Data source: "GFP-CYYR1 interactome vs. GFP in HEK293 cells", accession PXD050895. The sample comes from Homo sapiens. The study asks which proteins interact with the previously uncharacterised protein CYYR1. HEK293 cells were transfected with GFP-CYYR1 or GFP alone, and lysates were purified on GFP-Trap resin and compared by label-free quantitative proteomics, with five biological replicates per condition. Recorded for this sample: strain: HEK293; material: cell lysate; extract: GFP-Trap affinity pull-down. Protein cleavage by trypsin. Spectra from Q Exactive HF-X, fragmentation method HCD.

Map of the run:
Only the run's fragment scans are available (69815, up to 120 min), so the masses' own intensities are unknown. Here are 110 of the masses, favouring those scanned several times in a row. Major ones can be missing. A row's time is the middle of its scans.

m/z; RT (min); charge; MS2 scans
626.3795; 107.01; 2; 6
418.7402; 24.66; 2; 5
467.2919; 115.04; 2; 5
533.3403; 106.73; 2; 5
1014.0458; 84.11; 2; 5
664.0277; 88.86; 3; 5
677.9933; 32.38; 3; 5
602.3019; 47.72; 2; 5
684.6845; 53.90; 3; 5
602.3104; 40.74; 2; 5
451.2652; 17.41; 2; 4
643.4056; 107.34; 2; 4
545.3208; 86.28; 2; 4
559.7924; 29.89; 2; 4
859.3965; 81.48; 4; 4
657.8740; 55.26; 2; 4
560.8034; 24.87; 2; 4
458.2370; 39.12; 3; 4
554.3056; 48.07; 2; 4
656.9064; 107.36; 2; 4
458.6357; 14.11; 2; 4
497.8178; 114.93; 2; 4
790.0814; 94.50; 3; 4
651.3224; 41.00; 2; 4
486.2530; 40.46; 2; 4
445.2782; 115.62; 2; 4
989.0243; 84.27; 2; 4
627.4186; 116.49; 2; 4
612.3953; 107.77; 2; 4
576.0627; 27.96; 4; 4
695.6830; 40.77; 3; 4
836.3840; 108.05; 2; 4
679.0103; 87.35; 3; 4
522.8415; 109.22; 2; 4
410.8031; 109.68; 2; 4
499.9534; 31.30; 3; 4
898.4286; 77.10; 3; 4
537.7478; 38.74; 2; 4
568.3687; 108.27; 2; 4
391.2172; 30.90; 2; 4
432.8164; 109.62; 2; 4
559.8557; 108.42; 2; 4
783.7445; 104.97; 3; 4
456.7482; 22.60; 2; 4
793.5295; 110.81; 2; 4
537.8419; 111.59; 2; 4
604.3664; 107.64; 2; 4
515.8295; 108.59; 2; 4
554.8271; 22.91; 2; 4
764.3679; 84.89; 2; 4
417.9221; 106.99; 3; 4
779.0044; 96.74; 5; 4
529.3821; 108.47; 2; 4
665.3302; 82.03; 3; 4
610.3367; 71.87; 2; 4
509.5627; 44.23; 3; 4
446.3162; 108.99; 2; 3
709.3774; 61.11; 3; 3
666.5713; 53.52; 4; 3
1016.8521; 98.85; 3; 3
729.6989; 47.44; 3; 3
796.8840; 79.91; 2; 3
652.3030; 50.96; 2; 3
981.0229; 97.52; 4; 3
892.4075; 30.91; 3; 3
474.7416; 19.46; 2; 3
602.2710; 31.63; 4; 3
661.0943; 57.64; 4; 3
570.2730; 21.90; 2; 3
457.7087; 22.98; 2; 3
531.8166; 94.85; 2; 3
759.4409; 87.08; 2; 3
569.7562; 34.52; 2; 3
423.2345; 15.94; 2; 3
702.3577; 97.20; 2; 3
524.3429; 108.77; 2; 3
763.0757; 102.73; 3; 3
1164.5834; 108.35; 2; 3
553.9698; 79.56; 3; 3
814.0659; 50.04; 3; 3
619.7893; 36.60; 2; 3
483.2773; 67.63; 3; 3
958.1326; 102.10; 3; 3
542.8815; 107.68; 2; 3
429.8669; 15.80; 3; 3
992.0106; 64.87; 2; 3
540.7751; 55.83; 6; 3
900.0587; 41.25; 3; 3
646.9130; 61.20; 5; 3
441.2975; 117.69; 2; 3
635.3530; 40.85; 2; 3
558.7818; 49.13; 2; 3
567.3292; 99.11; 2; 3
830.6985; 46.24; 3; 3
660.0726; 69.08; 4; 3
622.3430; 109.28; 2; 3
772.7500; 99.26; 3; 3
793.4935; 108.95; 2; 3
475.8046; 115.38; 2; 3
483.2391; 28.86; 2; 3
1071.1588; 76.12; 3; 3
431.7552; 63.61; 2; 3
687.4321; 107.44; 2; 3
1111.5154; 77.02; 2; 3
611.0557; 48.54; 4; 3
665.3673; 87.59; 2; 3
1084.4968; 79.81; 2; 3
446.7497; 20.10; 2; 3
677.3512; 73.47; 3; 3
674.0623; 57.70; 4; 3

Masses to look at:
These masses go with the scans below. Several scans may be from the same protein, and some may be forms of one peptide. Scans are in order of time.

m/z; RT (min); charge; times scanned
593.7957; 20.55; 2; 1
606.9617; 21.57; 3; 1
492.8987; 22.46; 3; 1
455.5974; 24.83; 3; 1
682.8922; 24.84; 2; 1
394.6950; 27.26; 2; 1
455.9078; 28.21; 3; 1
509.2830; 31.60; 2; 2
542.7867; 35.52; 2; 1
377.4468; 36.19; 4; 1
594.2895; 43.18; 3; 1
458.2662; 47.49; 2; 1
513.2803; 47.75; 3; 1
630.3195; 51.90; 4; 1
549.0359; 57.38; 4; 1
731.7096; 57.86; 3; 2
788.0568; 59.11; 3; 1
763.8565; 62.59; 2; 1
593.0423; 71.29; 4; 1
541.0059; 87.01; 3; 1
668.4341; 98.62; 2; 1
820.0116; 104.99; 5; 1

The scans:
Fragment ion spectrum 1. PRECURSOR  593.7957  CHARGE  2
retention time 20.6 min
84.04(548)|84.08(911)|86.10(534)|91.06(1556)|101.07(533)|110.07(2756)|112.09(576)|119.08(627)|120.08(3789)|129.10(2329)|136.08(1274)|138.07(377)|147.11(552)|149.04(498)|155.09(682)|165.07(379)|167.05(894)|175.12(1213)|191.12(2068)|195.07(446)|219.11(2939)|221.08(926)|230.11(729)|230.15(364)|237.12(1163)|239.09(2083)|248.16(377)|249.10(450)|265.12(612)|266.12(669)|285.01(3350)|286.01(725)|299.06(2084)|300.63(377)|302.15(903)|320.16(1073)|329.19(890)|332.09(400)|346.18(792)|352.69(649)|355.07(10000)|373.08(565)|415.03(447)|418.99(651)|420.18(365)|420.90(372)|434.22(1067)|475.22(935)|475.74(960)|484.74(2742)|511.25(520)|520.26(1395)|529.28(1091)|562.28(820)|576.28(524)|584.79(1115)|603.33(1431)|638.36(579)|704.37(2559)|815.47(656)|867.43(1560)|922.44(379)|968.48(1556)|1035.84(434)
Suggested sequence: FATYTKENGR
Conf.: very high, 99%
From: Lysine-specific demethylase 3B (KDM3B, Q7LBC6)
Peaks accounted for: E-18 immonium = 84.04, K-17 immonium = 84.08, R-17 immonium = 112.09, F immonium = 120.08, Y immonium = 136.08, y1 = 175.12, a2 = 191.12, b2 = 219.11, b3-18 = 302.15, b3 = 320.16, y3 = 346.18, y6(2+) = 352.69, y7(2+) = 434.22, y4 = 475.22, y8-18(2+) = 475.74, y8(2+) = 484.74, y9-18(2+) = 511.25, y9(2+) = 520.26, p-18(2+) = 584.79, y5 = 603.33, y6 = 704.37, y7 = 867.43, y8 = 968.48

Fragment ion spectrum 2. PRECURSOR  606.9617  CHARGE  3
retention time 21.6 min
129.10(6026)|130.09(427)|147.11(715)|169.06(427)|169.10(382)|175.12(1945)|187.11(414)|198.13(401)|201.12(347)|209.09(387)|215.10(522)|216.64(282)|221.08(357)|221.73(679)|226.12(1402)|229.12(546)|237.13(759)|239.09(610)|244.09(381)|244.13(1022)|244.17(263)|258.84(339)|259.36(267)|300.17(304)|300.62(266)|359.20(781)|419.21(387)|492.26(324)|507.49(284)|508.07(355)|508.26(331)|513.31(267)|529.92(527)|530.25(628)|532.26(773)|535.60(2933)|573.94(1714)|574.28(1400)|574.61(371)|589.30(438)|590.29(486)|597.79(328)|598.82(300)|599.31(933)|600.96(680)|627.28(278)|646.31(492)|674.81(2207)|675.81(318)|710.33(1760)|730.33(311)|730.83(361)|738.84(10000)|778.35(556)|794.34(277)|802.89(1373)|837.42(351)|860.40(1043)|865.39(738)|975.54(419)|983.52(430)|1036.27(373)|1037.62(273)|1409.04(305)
Suggested sequence: VDKGAGNNPEFEETRR
Conf.: very high, 99%
From: LIM domain-containing protein 1 (LIMD1, Q9UGP4)
Peaks accounted for: y1 = 175.12, a2 = 187.11, b2 = 215.10, y3(2+) = 216.64, internal DK = 244.13, y6(2+) = 419.21, y8(2+) = 532.26, y14(3+) = 535.60, y15(3+) = 573.94, p-18(3+) = 600.96, y10(2+) = 646.31, y11(2+) = 674.81, y12(2+) = 710.33, y13-17(2+) = 730.33, y13-17(2+) M+1 = 730.83, y13(2+) = 738.84, y14(2+) = 802.89, y6 = 837.42, y15(2+) = 860.40

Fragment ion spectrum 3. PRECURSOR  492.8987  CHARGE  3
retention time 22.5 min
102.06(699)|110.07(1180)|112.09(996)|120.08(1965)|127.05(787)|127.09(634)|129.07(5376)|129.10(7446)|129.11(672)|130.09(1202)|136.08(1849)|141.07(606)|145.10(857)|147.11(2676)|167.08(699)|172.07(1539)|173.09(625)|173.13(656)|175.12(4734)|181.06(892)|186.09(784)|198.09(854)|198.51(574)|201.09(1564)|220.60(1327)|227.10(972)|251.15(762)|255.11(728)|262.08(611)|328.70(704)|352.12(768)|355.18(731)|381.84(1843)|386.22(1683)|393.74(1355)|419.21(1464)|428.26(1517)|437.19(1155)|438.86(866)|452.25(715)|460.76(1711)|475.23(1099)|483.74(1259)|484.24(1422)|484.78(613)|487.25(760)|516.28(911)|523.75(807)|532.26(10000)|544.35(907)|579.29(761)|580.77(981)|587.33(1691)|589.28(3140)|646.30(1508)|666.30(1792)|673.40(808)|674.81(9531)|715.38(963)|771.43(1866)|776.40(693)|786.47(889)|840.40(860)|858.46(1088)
Compared with scan 2, this peptide measures about 342.19 Da lighter. The peaks in common include that scan's y1, y6(2+), y8(2+), y10(2+) and y11(2+).
Suggested sequence: GAGNNPEFEETRR
Conf.: very high, 99%
From: LIM domain-containing protein 1 (LIMD1, Q9UGP4)
Peaks accounted for: E immonium = 102.06, R-17 immonium = 112.09, F immonium = 120.08, b2 = 129.07, R immonium = 129.11, internal GN = 172.07, y1 = 175.12, b3 = 186.09, internal PE = 227.10, y6(2+) = 419.21, y7-17(2+) = 475.23, y7(2+) = 483.74, y7(2+) M+1 = 484.24, y8-17(2+) = 523.75, y8(2+) = 532.26, y9-17(2+) = 580.77, y9(2+) = 589.28, y10(2+) = 646.30, y11-17(2+) = 666.30, y11(2+) = 674.81

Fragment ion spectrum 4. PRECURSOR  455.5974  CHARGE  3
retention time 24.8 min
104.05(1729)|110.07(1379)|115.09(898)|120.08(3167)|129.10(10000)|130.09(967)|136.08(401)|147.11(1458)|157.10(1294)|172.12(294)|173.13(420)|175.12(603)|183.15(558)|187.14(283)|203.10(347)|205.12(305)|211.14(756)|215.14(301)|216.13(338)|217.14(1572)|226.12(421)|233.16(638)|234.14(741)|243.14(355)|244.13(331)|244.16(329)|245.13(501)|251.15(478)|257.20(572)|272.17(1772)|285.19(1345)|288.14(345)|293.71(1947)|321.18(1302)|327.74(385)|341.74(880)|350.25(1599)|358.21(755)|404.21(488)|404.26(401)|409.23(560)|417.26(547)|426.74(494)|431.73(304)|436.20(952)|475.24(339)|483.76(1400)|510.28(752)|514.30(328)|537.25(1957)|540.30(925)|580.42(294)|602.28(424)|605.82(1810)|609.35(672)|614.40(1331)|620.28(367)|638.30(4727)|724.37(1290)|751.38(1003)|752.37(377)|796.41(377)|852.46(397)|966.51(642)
Suggested sequence: KKPLFITTDSSK
Conf.: very high, 99%
From: Lysine-specific demethylase 3B (KDM3B, Q7LBC6)
Peaks accounted for: F immonium = 120.08, b2(2+) = 129.10, y1-17 = 130.09, y1 = 147.11, internal PL-28 = 183.15, internal IT-28 = 187.14, internal TT = 203.10, internal PL = 211.14, internal IT = 215.14, y2-18 = 216.13, y2 = 234.14, b2 = 257.20, y3 = 321.18, internal PLF = 358.21, y4 = 436.20, b9-17(2+) = 514.30, y5 = 537.25, b5 = 614.40, y6-18 = 620.28, y6 = 638.30, y7 = 751.38
Another precursor seems to contribute: GVMINKDVTHPR (3+, m/z 456.25): b2 = 157.10, y1 = 175.12, y2 = 272.17, b3 = 288.14, y3 = 409.23, y4 = 510.28, y5 = 609.35, y6 = 724.37, y8 = 966.51

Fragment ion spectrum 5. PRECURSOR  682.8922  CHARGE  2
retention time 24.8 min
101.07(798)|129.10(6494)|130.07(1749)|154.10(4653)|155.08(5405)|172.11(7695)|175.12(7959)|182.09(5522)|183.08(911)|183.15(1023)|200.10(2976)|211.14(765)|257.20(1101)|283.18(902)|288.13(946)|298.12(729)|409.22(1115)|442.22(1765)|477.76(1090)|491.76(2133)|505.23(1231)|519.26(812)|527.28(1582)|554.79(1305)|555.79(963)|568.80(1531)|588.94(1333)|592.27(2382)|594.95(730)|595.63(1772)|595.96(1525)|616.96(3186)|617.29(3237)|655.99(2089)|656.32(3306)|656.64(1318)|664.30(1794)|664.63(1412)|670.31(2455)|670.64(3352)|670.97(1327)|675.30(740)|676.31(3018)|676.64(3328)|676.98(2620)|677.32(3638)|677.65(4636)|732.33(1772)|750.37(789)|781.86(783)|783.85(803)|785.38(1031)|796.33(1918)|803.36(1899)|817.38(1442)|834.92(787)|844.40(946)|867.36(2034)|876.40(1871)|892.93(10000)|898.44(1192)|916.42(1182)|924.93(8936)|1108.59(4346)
Suggested sequence: KKPLFITTDSSK
Conf.: low, 60%
From: Lysine-specific demethylase 3B (KDM3B, Q7LBC6), if the peptide is right
Peaks accounted for: y1-18 = 129.10, b2 = 257.20, y10(2+) = 554.79, y8 = 898.44, y10 = 1108.59

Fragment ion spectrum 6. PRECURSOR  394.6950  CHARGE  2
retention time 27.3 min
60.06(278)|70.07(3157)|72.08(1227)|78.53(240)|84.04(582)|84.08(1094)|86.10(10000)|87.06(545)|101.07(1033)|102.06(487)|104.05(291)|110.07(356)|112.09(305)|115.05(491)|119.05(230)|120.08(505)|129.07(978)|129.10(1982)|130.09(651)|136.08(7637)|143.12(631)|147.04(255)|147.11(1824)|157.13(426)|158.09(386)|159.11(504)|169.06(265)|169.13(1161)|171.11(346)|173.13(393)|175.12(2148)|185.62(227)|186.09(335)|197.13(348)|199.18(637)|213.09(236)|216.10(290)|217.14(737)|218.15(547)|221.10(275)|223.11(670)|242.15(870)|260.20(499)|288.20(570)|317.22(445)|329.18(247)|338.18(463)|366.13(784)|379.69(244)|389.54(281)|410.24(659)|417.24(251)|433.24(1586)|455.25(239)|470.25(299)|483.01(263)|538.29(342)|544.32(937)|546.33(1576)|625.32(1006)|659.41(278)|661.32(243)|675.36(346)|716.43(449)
Suggested sequence: not identified
Some peaks fit a peptide that may have been co-isolated: AGLLSQAK (2+, m/z 394.24): b2 = 129.07, y1 = 147.11, y2 = 218.15, b3 = 242.15, y4 = 433.24, y5 = 546.33, y6 = 659.41, y7 = 716.43

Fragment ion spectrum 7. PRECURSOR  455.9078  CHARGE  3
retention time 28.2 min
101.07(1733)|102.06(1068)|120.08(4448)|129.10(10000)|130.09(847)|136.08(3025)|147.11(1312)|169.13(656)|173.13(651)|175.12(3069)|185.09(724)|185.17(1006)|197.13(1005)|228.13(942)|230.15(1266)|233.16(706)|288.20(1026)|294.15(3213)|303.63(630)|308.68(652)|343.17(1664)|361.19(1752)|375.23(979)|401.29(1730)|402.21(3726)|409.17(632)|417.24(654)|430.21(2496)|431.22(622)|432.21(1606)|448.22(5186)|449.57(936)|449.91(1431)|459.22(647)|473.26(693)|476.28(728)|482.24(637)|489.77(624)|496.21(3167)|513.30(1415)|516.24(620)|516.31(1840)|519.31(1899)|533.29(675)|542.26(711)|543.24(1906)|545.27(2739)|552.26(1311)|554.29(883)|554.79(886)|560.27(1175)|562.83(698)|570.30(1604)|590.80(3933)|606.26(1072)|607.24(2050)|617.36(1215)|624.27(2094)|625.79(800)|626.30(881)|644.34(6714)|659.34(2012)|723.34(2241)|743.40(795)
Suggested sequence: GKDREYTDIIR
Conf.: very high, 99%
From: Ubiquitin-conjugating enzyme E2 R1 (CDC34, P49427)
Peaks accounted for: E immonium = 102.06, Y immonium = 136.08, y1 = 175.12, y2 = 288.20, y3 = 401.29, p-18(3+) = 449.91, y4 = 516.31, y8(2+) = 533.29, y9(2+) = 590.80, y5 = 617.36
Another precursor seems to contribute: KFGDPVVQSDM[Oxidation]K (3+, m/z 456.23): y1 = 147.11, y2 = 294.15, y3 = 409.17, b4 = 448.22, y4 = 496.21, b5 = 545.27, y5 = 624.27, b6 = 644.34, y6 = 723.34

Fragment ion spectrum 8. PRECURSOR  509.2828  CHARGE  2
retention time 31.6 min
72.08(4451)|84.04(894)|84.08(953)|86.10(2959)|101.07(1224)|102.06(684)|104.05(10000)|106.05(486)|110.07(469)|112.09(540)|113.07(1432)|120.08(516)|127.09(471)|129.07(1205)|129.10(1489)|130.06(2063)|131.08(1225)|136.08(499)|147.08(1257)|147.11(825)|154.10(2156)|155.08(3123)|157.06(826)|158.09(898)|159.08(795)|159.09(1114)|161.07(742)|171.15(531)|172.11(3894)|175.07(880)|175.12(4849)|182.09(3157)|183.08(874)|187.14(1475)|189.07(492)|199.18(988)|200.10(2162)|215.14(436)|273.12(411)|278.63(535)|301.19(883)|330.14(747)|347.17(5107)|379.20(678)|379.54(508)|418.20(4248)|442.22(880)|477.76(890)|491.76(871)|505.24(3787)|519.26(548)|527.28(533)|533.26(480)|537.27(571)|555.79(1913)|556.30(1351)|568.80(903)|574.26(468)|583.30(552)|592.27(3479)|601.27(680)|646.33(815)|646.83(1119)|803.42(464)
Suggested sequence: unknown

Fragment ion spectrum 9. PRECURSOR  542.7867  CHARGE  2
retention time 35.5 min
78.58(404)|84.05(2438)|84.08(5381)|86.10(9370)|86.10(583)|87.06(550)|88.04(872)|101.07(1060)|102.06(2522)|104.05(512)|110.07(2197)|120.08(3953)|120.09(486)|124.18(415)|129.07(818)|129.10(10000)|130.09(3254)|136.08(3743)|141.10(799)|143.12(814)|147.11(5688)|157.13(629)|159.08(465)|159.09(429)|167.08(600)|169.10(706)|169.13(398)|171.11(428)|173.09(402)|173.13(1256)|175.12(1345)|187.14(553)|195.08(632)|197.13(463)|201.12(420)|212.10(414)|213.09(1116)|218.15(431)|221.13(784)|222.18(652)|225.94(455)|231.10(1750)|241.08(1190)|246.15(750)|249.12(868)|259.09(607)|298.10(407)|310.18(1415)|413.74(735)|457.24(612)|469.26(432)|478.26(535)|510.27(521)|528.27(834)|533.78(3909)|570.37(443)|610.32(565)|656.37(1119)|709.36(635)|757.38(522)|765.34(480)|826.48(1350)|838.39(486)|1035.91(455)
Suggested sequence: EEGLKAFYK
Conf.: very high, 99%
From: Solute carrier family 25 member 3 (SLC25A3, Q00325)
Peaks accounted for: E-18 immonium = 84.05, K-17 immonium = 84.08, L/I immonium = 86.10, a1 = 102.06, F immonium = 120.08, y1-18 = 129.10, y1-17 = 130.09, Y immonium = 136.08, internal GL-28 = 143.12, y1 = 147.11, internal GL = 171.11, a2 = 231.10, b2-18 = 241.08, b2 = 259.09, b3-18 = 298.10, y2 = 310.18, y7(2+) = 413.74, y3 = 457.24, y8-18(2+) = 469.26, y8(2+) = 478.26, y4-18 = 510.27, y4 = 528.27, p-18(2+) = 533.78, b6-18 = 610.32, y5 = 656.37, b7-18 = 757.38, y7 = 826.48

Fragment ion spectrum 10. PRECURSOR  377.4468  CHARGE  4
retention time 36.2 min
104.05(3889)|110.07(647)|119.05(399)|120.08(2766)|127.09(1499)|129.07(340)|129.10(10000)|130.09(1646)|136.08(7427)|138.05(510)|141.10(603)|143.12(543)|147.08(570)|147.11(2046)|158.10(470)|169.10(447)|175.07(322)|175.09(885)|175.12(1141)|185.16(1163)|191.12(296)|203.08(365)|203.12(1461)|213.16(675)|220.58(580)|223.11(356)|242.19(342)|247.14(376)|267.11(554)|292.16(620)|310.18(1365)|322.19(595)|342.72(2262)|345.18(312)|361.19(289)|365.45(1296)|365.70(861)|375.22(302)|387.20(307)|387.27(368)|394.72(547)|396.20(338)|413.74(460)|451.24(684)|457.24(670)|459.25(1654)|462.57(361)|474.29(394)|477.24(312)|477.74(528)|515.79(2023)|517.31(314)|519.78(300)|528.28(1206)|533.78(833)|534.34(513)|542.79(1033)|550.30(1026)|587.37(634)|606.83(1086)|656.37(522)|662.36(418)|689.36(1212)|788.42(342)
Compared with scan 9, this peptide measures about 422.20 Da heavier. Recurring here: scan 9's y1, y2, y3, y4, y5 and y7(2+).
Suggested sequence: MYKEEGLKAFYK
Conf.: very high, 99%
From: Solute carrier family 25 member 3 (SLC25A3, Q00325)
Peaks accounted for: M immonium = 104.05, F immonium = 120.08, y1-18 = 129.10, y1-17 = 130.09, Y immonium = 136.08, y2-17(2+) = 147.08, y1 = 147.11, internal LK = 242.19, a2 = 267.11, y2-18 = 292.16, y2 = 310.18, y7(2+) = 413.74, y3 = 457.24, y11(3+) = 459.25, y4 = 528.28, y9-18(2+) = 533.78, y9(2+) = 542.79, y10(2+) = 606.83, y5 = 656.37

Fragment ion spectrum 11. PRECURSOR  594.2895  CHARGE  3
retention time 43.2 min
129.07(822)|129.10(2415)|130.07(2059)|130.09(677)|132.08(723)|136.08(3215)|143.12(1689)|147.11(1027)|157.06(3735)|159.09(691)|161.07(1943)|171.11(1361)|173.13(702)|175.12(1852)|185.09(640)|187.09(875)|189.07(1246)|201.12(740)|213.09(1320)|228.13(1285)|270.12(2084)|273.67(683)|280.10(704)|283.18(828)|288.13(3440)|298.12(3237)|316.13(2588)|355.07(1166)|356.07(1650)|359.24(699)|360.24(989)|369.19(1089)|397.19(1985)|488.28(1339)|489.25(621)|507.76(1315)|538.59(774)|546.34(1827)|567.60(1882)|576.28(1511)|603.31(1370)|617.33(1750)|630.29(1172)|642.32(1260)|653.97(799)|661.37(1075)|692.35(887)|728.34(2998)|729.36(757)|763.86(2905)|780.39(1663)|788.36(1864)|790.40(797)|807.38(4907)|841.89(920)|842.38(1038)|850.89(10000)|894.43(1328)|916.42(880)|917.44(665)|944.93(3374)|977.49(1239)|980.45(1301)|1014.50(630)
Suggested sequence: KM[Oxidation]NVSPDVNYEELAR
Conf.: very high, 99%
From: 26S proteasome regulatory subunit 6A (PSMC3, P17980)
Peaks accounted for: Y immonium = 136.08, y1 = 175.12, y3 = 359.24, y4 = 488.28, b4 = 489.25, b5 = 576.28, y5 = 617.33, y6 = 780.39, b7 = 788.36, y7 = 894.43

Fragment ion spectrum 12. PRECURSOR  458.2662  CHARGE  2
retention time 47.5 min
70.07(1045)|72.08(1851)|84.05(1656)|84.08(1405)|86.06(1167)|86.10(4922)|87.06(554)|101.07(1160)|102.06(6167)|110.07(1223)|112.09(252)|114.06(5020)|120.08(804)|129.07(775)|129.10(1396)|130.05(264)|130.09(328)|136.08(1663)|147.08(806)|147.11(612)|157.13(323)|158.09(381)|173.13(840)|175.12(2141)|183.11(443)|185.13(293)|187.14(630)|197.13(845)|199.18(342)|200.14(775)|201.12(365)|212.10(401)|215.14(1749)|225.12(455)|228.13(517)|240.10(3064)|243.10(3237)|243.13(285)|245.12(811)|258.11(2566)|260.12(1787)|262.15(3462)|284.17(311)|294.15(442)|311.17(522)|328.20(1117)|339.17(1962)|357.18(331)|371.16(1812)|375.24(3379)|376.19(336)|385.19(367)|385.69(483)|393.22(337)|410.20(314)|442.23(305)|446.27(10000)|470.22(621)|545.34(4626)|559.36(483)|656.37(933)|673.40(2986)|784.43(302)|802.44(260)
Suggested sequence: ELNLAISR
Conf.: very high, 99%
From: DNA polymerase delta catalytic subunit (POLD1, P28340)
Peaks accounted for: E-18 immonium = 84.05, L/I immonium = 86.10, N immonium = 87.06, a1 = 102.06, R-17 immonium = 112.09, internal LA-28 = 157.13, y1-17 = 158.09, internal IS-28 = 173.13, y1 = 175.12, internal IS-18 = 183.11, internal LA = 185.13, internal LN-28 = 200.14, internal IS = 201.12, a2 = 215.14, b2-18 = 225.12, internal LN = 228.13, b2 = 243.13, y2-17 = 245.12, y2 = 262.15, y6-18(2+) = 328.20, b3-18 = 339.17, b3 = 357.18, y3 = 375.24, y4 = 446.27, y5 = 559.36, y6-17 = 656.37, y6 = 673.40

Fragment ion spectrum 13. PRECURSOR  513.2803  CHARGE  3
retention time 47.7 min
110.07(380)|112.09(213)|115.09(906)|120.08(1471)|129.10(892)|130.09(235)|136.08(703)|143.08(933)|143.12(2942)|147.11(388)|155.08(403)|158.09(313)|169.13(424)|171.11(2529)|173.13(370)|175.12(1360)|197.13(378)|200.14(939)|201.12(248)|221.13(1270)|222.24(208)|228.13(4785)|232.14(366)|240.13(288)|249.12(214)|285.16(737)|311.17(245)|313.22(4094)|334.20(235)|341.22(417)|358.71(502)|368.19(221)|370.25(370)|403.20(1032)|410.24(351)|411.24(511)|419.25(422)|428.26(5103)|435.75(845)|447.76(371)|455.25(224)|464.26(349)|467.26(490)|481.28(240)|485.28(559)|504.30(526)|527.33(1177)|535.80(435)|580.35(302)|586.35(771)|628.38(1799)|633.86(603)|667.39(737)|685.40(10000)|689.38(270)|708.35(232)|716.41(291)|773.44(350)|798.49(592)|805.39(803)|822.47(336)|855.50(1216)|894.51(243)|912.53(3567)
Suggested sequence: AAEPVTFHVPWKR
Conf.: high, 90%
From: Uncharacterized protein C9orf40 (C9orf40, Q8IXQ3)
Peaks accounted for: H immonium = 110.07, R-17 immonium = 112.09, a2 = 115.09, F immonium = 120.08, b2 = 143.08, y1-17 = 158.09, y1 = 175.12, y7(2+) = 485.28, y8(2+) = 535.80, y4 = 586.35, y10(2+) = 633.86, y11-18(2+) = 689.38, y6 = 822.47

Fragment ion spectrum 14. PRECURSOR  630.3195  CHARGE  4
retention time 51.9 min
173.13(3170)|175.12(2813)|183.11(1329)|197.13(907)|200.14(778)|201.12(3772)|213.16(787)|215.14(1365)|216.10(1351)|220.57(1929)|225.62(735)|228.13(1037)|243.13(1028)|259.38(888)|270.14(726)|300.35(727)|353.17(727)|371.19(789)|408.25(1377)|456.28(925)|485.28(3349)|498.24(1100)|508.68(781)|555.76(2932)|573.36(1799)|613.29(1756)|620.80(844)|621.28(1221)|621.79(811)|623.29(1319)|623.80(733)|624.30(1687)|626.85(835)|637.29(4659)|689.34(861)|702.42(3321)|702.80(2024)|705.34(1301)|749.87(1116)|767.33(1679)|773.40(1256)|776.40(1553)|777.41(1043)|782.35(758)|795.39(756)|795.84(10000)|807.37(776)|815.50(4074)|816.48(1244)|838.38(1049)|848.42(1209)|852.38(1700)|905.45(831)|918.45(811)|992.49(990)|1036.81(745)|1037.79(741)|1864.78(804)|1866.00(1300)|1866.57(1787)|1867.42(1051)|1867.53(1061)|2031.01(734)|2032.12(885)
Suggested sequence: RGATELTHEDYMEGILEVQAKK
Conf.: high, 90%
From: 26S proteasome regulatory subunit 6A (PSMC3, P17980)
Peaks accounted for: y7(2+) = 408.25, y8-17(2+) = 456.28, b9(2+) = 498.24, b10(2+) = 555.76, y5 = 573.36, b11(2+) = 637.29, y6 = 702.42, b12(2+) = 702.80, b13(2+) = 767.33, b14(2+) = 795.84, y7 = 815.50, b8-18 = 848.42, b15(2+) = 852.38

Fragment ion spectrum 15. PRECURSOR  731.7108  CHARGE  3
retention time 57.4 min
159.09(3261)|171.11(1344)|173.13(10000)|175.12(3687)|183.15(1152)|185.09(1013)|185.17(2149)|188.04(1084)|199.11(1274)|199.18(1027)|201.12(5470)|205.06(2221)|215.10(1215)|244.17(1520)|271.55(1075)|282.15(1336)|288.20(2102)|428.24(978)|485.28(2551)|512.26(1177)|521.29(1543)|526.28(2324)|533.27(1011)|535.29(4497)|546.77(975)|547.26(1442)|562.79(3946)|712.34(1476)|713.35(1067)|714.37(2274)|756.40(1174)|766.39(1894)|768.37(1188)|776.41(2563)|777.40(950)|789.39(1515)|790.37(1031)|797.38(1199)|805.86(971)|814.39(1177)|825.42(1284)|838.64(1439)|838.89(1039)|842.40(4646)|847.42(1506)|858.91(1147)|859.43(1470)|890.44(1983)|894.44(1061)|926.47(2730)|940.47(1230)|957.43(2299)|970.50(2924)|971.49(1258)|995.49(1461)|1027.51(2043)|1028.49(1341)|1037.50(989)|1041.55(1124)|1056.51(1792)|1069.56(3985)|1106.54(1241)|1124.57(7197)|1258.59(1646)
Suggested sequence: VDAERDGVKVPTTLAEYCVK
Conf.: high, 90%
From: Ubiquitin-conjugating enzyme E2 R1 (CDC34, P49427)
Peaks accounted for: b2 = 215.10, y4 = 512.26, b10-18(2+) = 526.28, b10(2+) = 535.29, y10(2+) = 562.79, y6 = 712.34, y7 = 825.42, b8 = 842.40, y8 = 926.47, b9 = 970.50, y9 = 1027.51, b10 = 1069.56, y10-18 = 1106.54, y10 = 1124.57

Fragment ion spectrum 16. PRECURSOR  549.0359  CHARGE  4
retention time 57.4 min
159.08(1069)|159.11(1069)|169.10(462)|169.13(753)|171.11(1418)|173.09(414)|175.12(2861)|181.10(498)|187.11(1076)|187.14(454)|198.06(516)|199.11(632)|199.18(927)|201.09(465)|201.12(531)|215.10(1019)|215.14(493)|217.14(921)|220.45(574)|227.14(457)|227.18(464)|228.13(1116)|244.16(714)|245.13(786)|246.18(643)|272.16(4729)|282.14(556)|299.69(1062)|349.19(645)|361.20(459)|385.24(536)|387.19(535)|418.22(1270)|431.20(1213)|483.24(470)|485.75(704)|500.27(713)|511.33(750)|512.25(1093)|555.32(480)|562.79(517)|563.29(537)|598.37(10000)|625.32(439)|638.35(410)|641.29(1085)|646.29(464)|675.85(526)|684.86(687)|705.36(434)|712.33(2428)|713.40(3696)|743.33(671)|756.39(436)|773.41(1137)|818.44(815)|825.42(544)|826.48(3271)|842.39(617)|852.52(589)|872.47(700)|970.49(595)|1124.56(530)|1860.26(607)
The same neutral mass as scan 15, in a different charge state and at about the same time. The peaks in common include scan 15's b2, b8, b9, y4, y6, y7, y10 and y10(2+).
Suggested sequence: VDAERDGVKVPTTLAEYCVK
Conf.: very high, 99%
From: Ubiquitin-conjugating enzyme E2 R1 (CDC34, P49427)
Peaks accounted for: a2 = 187.11, b2 = 215.10, y2 = 246.18, y3 = 349.19, b9(2+) = 485.75, y4 = 512.25, y10(2+) = 562.79, y10(2+) M+1 = 563.29, y5 = 641.29, b13-18(2+) = 675.85, b13(2+) = 684.86, y6 = 712.33, b7 = 743.33, y7 = 825.42, b8 = 842.39, b9 = 970.49, y10 = 1124.56

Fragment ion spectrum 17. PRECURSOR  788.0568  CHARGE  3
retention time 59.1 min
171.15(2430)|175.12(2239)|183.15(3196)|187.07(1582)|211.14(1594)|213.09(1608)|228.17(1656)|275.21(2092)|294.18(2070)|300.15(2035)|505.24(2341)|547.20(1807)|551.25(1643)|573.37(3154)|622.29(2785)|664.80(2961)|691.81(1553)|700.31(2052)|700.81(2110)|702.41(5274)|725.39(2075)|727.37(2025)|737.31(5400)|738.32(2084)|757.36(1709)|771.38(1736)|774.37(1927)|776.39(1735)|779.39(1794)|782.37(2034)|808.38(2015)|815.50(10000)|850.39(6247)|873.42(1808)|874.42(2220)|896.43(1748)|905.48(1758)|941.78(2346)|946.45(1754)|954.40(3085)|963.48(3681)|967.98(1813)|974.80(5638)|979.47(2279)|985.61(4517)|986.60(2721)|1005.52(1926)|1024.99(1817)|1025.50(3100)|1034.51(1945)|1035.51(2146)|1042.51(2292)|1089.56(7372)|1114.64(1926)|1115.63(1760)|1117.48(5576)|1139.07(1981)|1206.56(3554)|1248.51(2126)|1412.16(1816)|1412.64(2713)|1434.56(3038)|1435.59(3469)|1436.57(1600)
Compared with scan 14, this peptide measures about 156.10 Da lighter. Recurring here: scan 14's y5, y6 and y7.
Suggested sequence: GATELTHEDYMEGILEVQAKK
Conf.: high, 90%
From: 26S proteasome regulatory subunit 6A (PSMC3, P17980)
Peaks accounted for: y2 = 275.21, internal EGI = 300.15, y5 = 573.37, y6 = 702.41, p-17(3+) = 782.37, y7 = 815.50, b9 = 954.40, y9 = 985.61, y10 = 1114.64, b10 = 1117.48, b11 = 1248.51, b13 = 1434.56
Another precursor seems to contribute: HGKELGGESNFGDALLDAGESMK (3+, m/z 788.04): y5 = 551.25, y7 = 737.31, y8 = 850.39, y9 = 963.48, y10 = 1034.51, y12 = 1206.56

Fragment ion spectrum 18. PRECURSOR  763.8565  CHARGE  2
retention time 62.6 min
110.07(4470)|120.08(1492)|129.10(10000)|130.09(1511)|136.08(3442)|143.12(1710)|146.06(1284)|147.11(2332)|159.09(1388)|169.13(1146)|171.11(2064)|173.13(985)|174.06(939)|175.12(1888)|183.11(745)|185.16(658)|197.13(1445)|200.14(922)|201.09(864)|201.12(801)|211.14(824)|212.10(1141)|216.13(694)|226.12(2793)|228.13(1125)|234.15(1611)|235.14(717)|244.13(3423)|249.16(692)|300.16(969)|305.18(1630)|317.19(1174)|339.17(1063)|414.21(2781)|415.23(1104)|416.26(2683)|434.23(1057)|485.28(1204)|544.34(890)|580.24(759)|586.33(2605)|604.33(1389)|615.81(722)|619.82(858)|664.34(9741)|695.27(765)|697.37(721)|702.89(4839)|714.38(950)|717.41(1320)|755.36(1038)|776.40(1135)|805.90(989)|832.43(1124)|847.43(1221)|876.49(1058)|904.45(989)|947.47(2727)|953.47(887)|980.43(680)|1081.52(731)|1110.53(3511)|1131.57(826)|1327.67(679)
Suggested sequence: [Acetyl]-MDKYDDLGLEASK
Conf.: very high, 99%
From: LIM domain-containing protein 1 (LIMD1, Q9UGP4)
Peaks accounted for: y1-18 = 129.10, y1-17 = 130.09, Y immonium = 136.08, a1 = 146.06, y1 = 147.11, b1 = 174.06, y2-18 = 216.13, y2 = 234.15, internal GLE = 300.16, y3 = 305.18, y4 = 434.23, b4 = 580.24, y6 = 604.33, b5 = 695.27, y7 = 717.41, y9 = 947.47, y10 = 1110.53

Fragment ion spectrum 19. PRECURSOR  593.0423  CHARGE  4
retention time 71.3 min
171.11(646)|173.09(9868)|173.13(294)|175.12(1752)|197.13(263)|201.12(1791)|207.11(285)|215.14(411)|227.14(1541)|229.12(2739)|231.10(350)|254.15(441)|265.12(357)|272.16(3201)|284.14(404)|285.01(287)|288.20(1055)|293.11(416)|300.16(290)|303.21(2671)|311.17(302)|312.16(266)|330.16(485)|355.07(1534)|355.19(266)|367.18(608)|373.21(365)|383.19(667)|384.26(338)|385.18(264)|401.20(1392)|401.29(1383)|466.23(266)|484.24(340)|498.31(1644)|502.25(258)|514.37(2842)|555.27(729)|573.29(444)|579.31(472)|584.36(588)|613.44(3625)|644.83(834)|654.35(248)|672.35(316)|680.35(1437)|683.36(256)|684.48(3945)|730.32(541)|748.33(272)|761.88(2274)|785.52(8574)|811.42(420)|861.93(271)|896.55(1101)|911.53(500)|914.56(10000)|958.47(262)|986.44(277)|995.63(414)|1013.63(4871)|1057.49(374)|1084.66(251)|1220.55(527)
Suggested sequence: YEAPWTVYAMNWSVRPDKR
Conf.: high, 90%
From: DDB1- and CUL4-associated factor 7 (DCAF7, P61962)
Peaks accounted for: y1 = 175.12, a2 = 265.12, b2 = 293.11, y2 = 303.21, y9(2+) = 579.31, y10(2+) = 644.83, y11(2+) = 680.35, b6-18 = 730.32, b6 = 748.33, y12(2+) = 761.88, y13(2+) = 811.42, y14(2+) = 861.93
Another precursor seems to contribute: TAVETAVLLLR (2+, m/z 593.36): b2 = 173.09, b3 = 272.16, y2 = 288.20, b4 = 401.20, y3 = 401.29, b5 = 502.25, y4 = 514.37, b6 = 573.29, y5 = 613.44, y6 = 684.48, y7 = 785.52, y8 = 914.56, y9 = 1013.63, y10 = 1084.66

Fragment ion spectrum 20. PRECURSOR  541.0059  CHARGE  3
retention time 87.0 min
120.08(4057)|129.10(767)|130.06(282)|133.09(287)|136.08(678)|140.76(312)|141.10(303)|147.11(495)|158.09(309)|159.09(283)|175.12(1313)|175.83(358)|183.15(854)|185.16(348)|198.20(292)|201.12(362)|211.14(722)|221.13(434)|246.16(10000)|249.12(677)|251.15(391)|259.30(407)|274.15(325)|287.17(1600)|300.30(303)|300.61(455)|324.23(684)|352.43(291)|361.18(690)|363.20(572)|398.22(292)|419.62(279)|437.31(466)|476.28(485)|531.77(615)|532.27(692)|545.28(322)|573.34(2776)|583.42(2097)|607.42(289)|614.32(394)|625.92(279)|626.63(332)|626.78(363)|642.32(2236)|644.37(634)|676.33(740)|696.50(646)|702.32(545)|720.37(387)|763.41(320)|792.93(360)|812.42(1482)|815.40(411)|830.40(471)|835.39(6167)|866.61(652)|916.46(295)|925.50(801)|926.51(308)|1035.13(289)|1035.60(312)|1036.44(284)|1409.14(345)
Suggested sequence: ERLNELGLLPLLLK
Conf.: high, 90%
From: Single-strand selective monofunctional uracil DNA glycosylase (SMUG1, Q53HV7)
Peaks accounted for: y1-18 = 129.10, y1 = 147.11, y5 = 583.42, a5 = 614.32, b5 = 642.32, y6 = 696.50, b7 = 812.42, y8 = 866.61, b8 = 925.50

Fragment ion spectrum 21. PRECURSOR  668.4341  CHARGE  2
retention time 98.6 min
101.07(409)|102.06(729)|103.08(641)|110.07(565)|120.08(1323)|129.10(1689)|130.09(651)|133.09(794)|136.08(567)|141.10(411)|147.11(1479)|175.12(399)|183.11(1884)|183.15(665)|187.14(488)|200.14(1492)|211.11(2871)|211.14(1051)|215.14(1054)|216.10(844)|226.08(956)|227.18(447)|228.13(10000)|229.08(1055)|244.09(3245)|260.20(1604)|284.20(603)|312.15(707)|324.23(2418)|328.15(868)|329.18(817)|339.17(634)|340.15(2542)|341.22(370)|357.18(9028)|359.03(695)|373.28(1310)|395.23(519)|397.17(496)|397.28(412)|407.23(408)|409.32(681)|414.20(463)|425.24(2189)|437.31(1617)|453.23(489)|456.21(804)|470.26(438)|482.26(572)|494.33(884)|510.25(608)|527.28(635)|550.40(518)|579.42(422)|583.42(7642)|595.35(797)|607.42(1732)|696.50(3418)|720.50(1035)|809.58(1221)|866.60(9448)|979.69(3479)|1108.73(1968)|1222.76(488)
Against scan 20, the neutral mass is about 285.14 Da lighter. The peaks in common include scan 20's y1, y5, y6 and y8. Moved by the same mass: that scan's b5 to 357.18 (b3 here), b7 to 527.28 (b5 here).
Suggested sequence: LNELGLLPLLLK
Conf.: very high, 99%
From: Single-strand selective monofunctional uracil DNA glycosylase (SMUG1, Q53HV7)
Peaks accounted for: E immonium = 102.06, y1-18 = 129.10, y1-17 = 130.09, y1 = 147.11, internal LP-28 = 183.15, a2 = 200.14, b2-17 = 211.11, internal LP = 211.14, internal NE-28 = 216.10, internal NE-18 = 226.08, internal LL = 227.18, b2 = 228.13, internal NE = 244.09, y2 = 260.20, internal LGL = 284.20, internal LLP = 324.23, a3 = 329.18, b3-18 = 339.17, b3-17 = 340.15, b3 = 357.18, y3 = 373.28, internal LGLL = 397.28, internal NELG = 414.20, internal LLPL = 437.31, b4-17 = 453.23, b4 = 470.26, b5-17 = 510.25, b5 = 527.28, y5 = 583.42, y6 = 696.50, y7 = 809.58, y8 = 866.60, y9 = 979.69, y10 = 1108.73, y11 = 1222.76

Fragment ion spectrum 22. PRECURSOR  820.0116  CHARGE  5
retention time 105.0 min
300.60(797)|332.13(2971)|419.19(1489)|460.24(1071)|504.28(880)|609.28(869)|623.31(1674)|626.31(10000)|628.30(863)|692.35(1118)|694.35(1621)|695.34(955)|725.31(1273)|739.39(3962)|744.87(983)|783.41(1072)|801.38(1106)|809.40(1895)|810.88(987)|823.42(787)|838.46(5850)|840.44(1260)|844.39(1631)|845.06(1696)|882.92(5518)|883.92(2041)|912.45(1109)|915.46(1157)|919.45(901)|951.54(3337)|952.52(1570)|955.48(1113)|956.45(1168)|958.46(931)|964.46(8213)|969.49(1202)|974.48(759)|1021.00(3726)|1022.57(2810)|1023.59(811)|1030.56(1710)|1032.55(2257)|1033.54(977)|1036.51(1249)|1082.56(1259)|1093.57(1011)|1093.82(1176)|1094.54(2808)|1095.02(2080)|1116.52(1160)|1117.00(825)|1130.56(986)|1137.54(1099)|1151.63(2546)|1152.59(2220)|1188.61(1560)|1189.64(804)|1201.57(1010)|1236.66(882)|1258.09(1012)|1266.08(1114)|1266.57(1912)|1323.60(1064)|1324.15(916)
Suggested sequence: AMEVDERPTEQYSDIGGLDKQIQELVEAIVLPMNHK
Conf.: low, 60%
From: 26S proteasome regulatory subunit 6A (PSMC3, P17980), if the peptide is right
Peaks accounted for: b3 = 332.13, y5-17 = 609.28, y5 = 626.31, b12(2+) = 725.31, y6 = 739.39, y7 = 838.46, y8 = 951.54, y9 = 1022.57, y10 = 1151.63

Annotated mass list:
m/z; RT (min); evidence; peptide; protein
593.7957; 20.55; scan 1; FATYTKENGR; KDM3B
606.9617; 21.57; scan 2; VDKGAGNNPEFEETRR; LIMD1
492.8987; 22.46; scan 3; GAGNNPEFEETRR; LIMD1
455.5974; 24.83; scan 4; KKPLFITTDSSK; KDM3B
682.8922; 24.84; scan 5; KKPLFITTDSSK (uncertain); KDM3B, if the peptide is right
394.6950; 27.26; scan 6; unlabelled; -
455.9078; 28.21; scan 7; GKDREYTDIIR; CDC34
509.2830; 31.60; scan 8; unlabelled; -
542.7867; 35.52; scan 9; EEGLKAFYK; SLC25A3
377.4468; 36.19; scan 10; MYKEEGLKAFYK; SLC25A3
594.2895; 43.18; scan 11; KM[Oxidation]NVSPDVNYEELAR; PSMC3
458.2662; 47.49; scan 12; ELNLAISR; POLD1
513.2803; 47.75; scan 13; AAEPVTFHVPWKR; C9orf40
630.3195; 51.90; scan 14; RGATELTHEDYMEGILEVQAKK; PSMC3
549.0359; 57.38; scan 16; VDAERDGVKVPTTLAEYCVK; CDC34
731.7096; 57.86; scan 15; VDAERDGVKVPTTLAEYCVK; CDC34
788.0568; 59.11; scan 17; GATELTHEDYMEGILEVQAKK; PSMC3
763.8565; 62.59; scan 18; [Acetyl]-MDKYDDLGLEASK; LIMD1
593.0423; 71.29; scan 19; YEAPWTVYAMNWSVRPDKR; DCAF7
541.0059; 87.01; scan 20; ERLNELGLLPLLLK; SMUG1
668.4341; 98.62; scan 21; LNELGLLPLLLK; SMUG1
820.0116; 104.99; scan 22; AMEVDERPTEQYSDIGGLDKQIQELVEAIVLPMNHK (uncertain); PSMC3, if the peptide is right

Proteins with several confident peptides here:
- Scans 1 and 4: 2 peptides of Lysine-specific demethylase 3B (KDM3B, Q7LBC6). These scans cover residues 356-365 and 689-700 of its 1761 residues. Scan 5 may belong here too.
- Scans 2, 3 and 18: 3 peptides of LIM domain-containing protein 1 (LIMD1, Q9UGP4). These scans cover residues 1-13 and 31-46 of its 676 residues.
- Scans 7, 15 and 16: 2 peptides of Ubiquitin-conjugating enzyme E2 R1 (CDC34, P49427). These scans cover residues 156-166 and 174-193 of its 236 residues.
- Scans 9 and 10: 2 peptides of Solute carrier family 25 member 3 (SLC25A3, Q00325). These scans cover residues 207-218 of its 362 residues.
- Scans 11, 14 and 17: 3 peptides of 26S proteasome regulatory subunit 6A (PSMC3, P17980). These scans cover residues 372-386 and 410-431 of its 439 residues. Scan 22 may belong here too.
- Scans 20 and 21: 2 peptides of Single-strand selective monofunctional uracil DNA glycosylase (SMUG1, Q53HV7). These scans cover residues 257-270 of its 270 residues.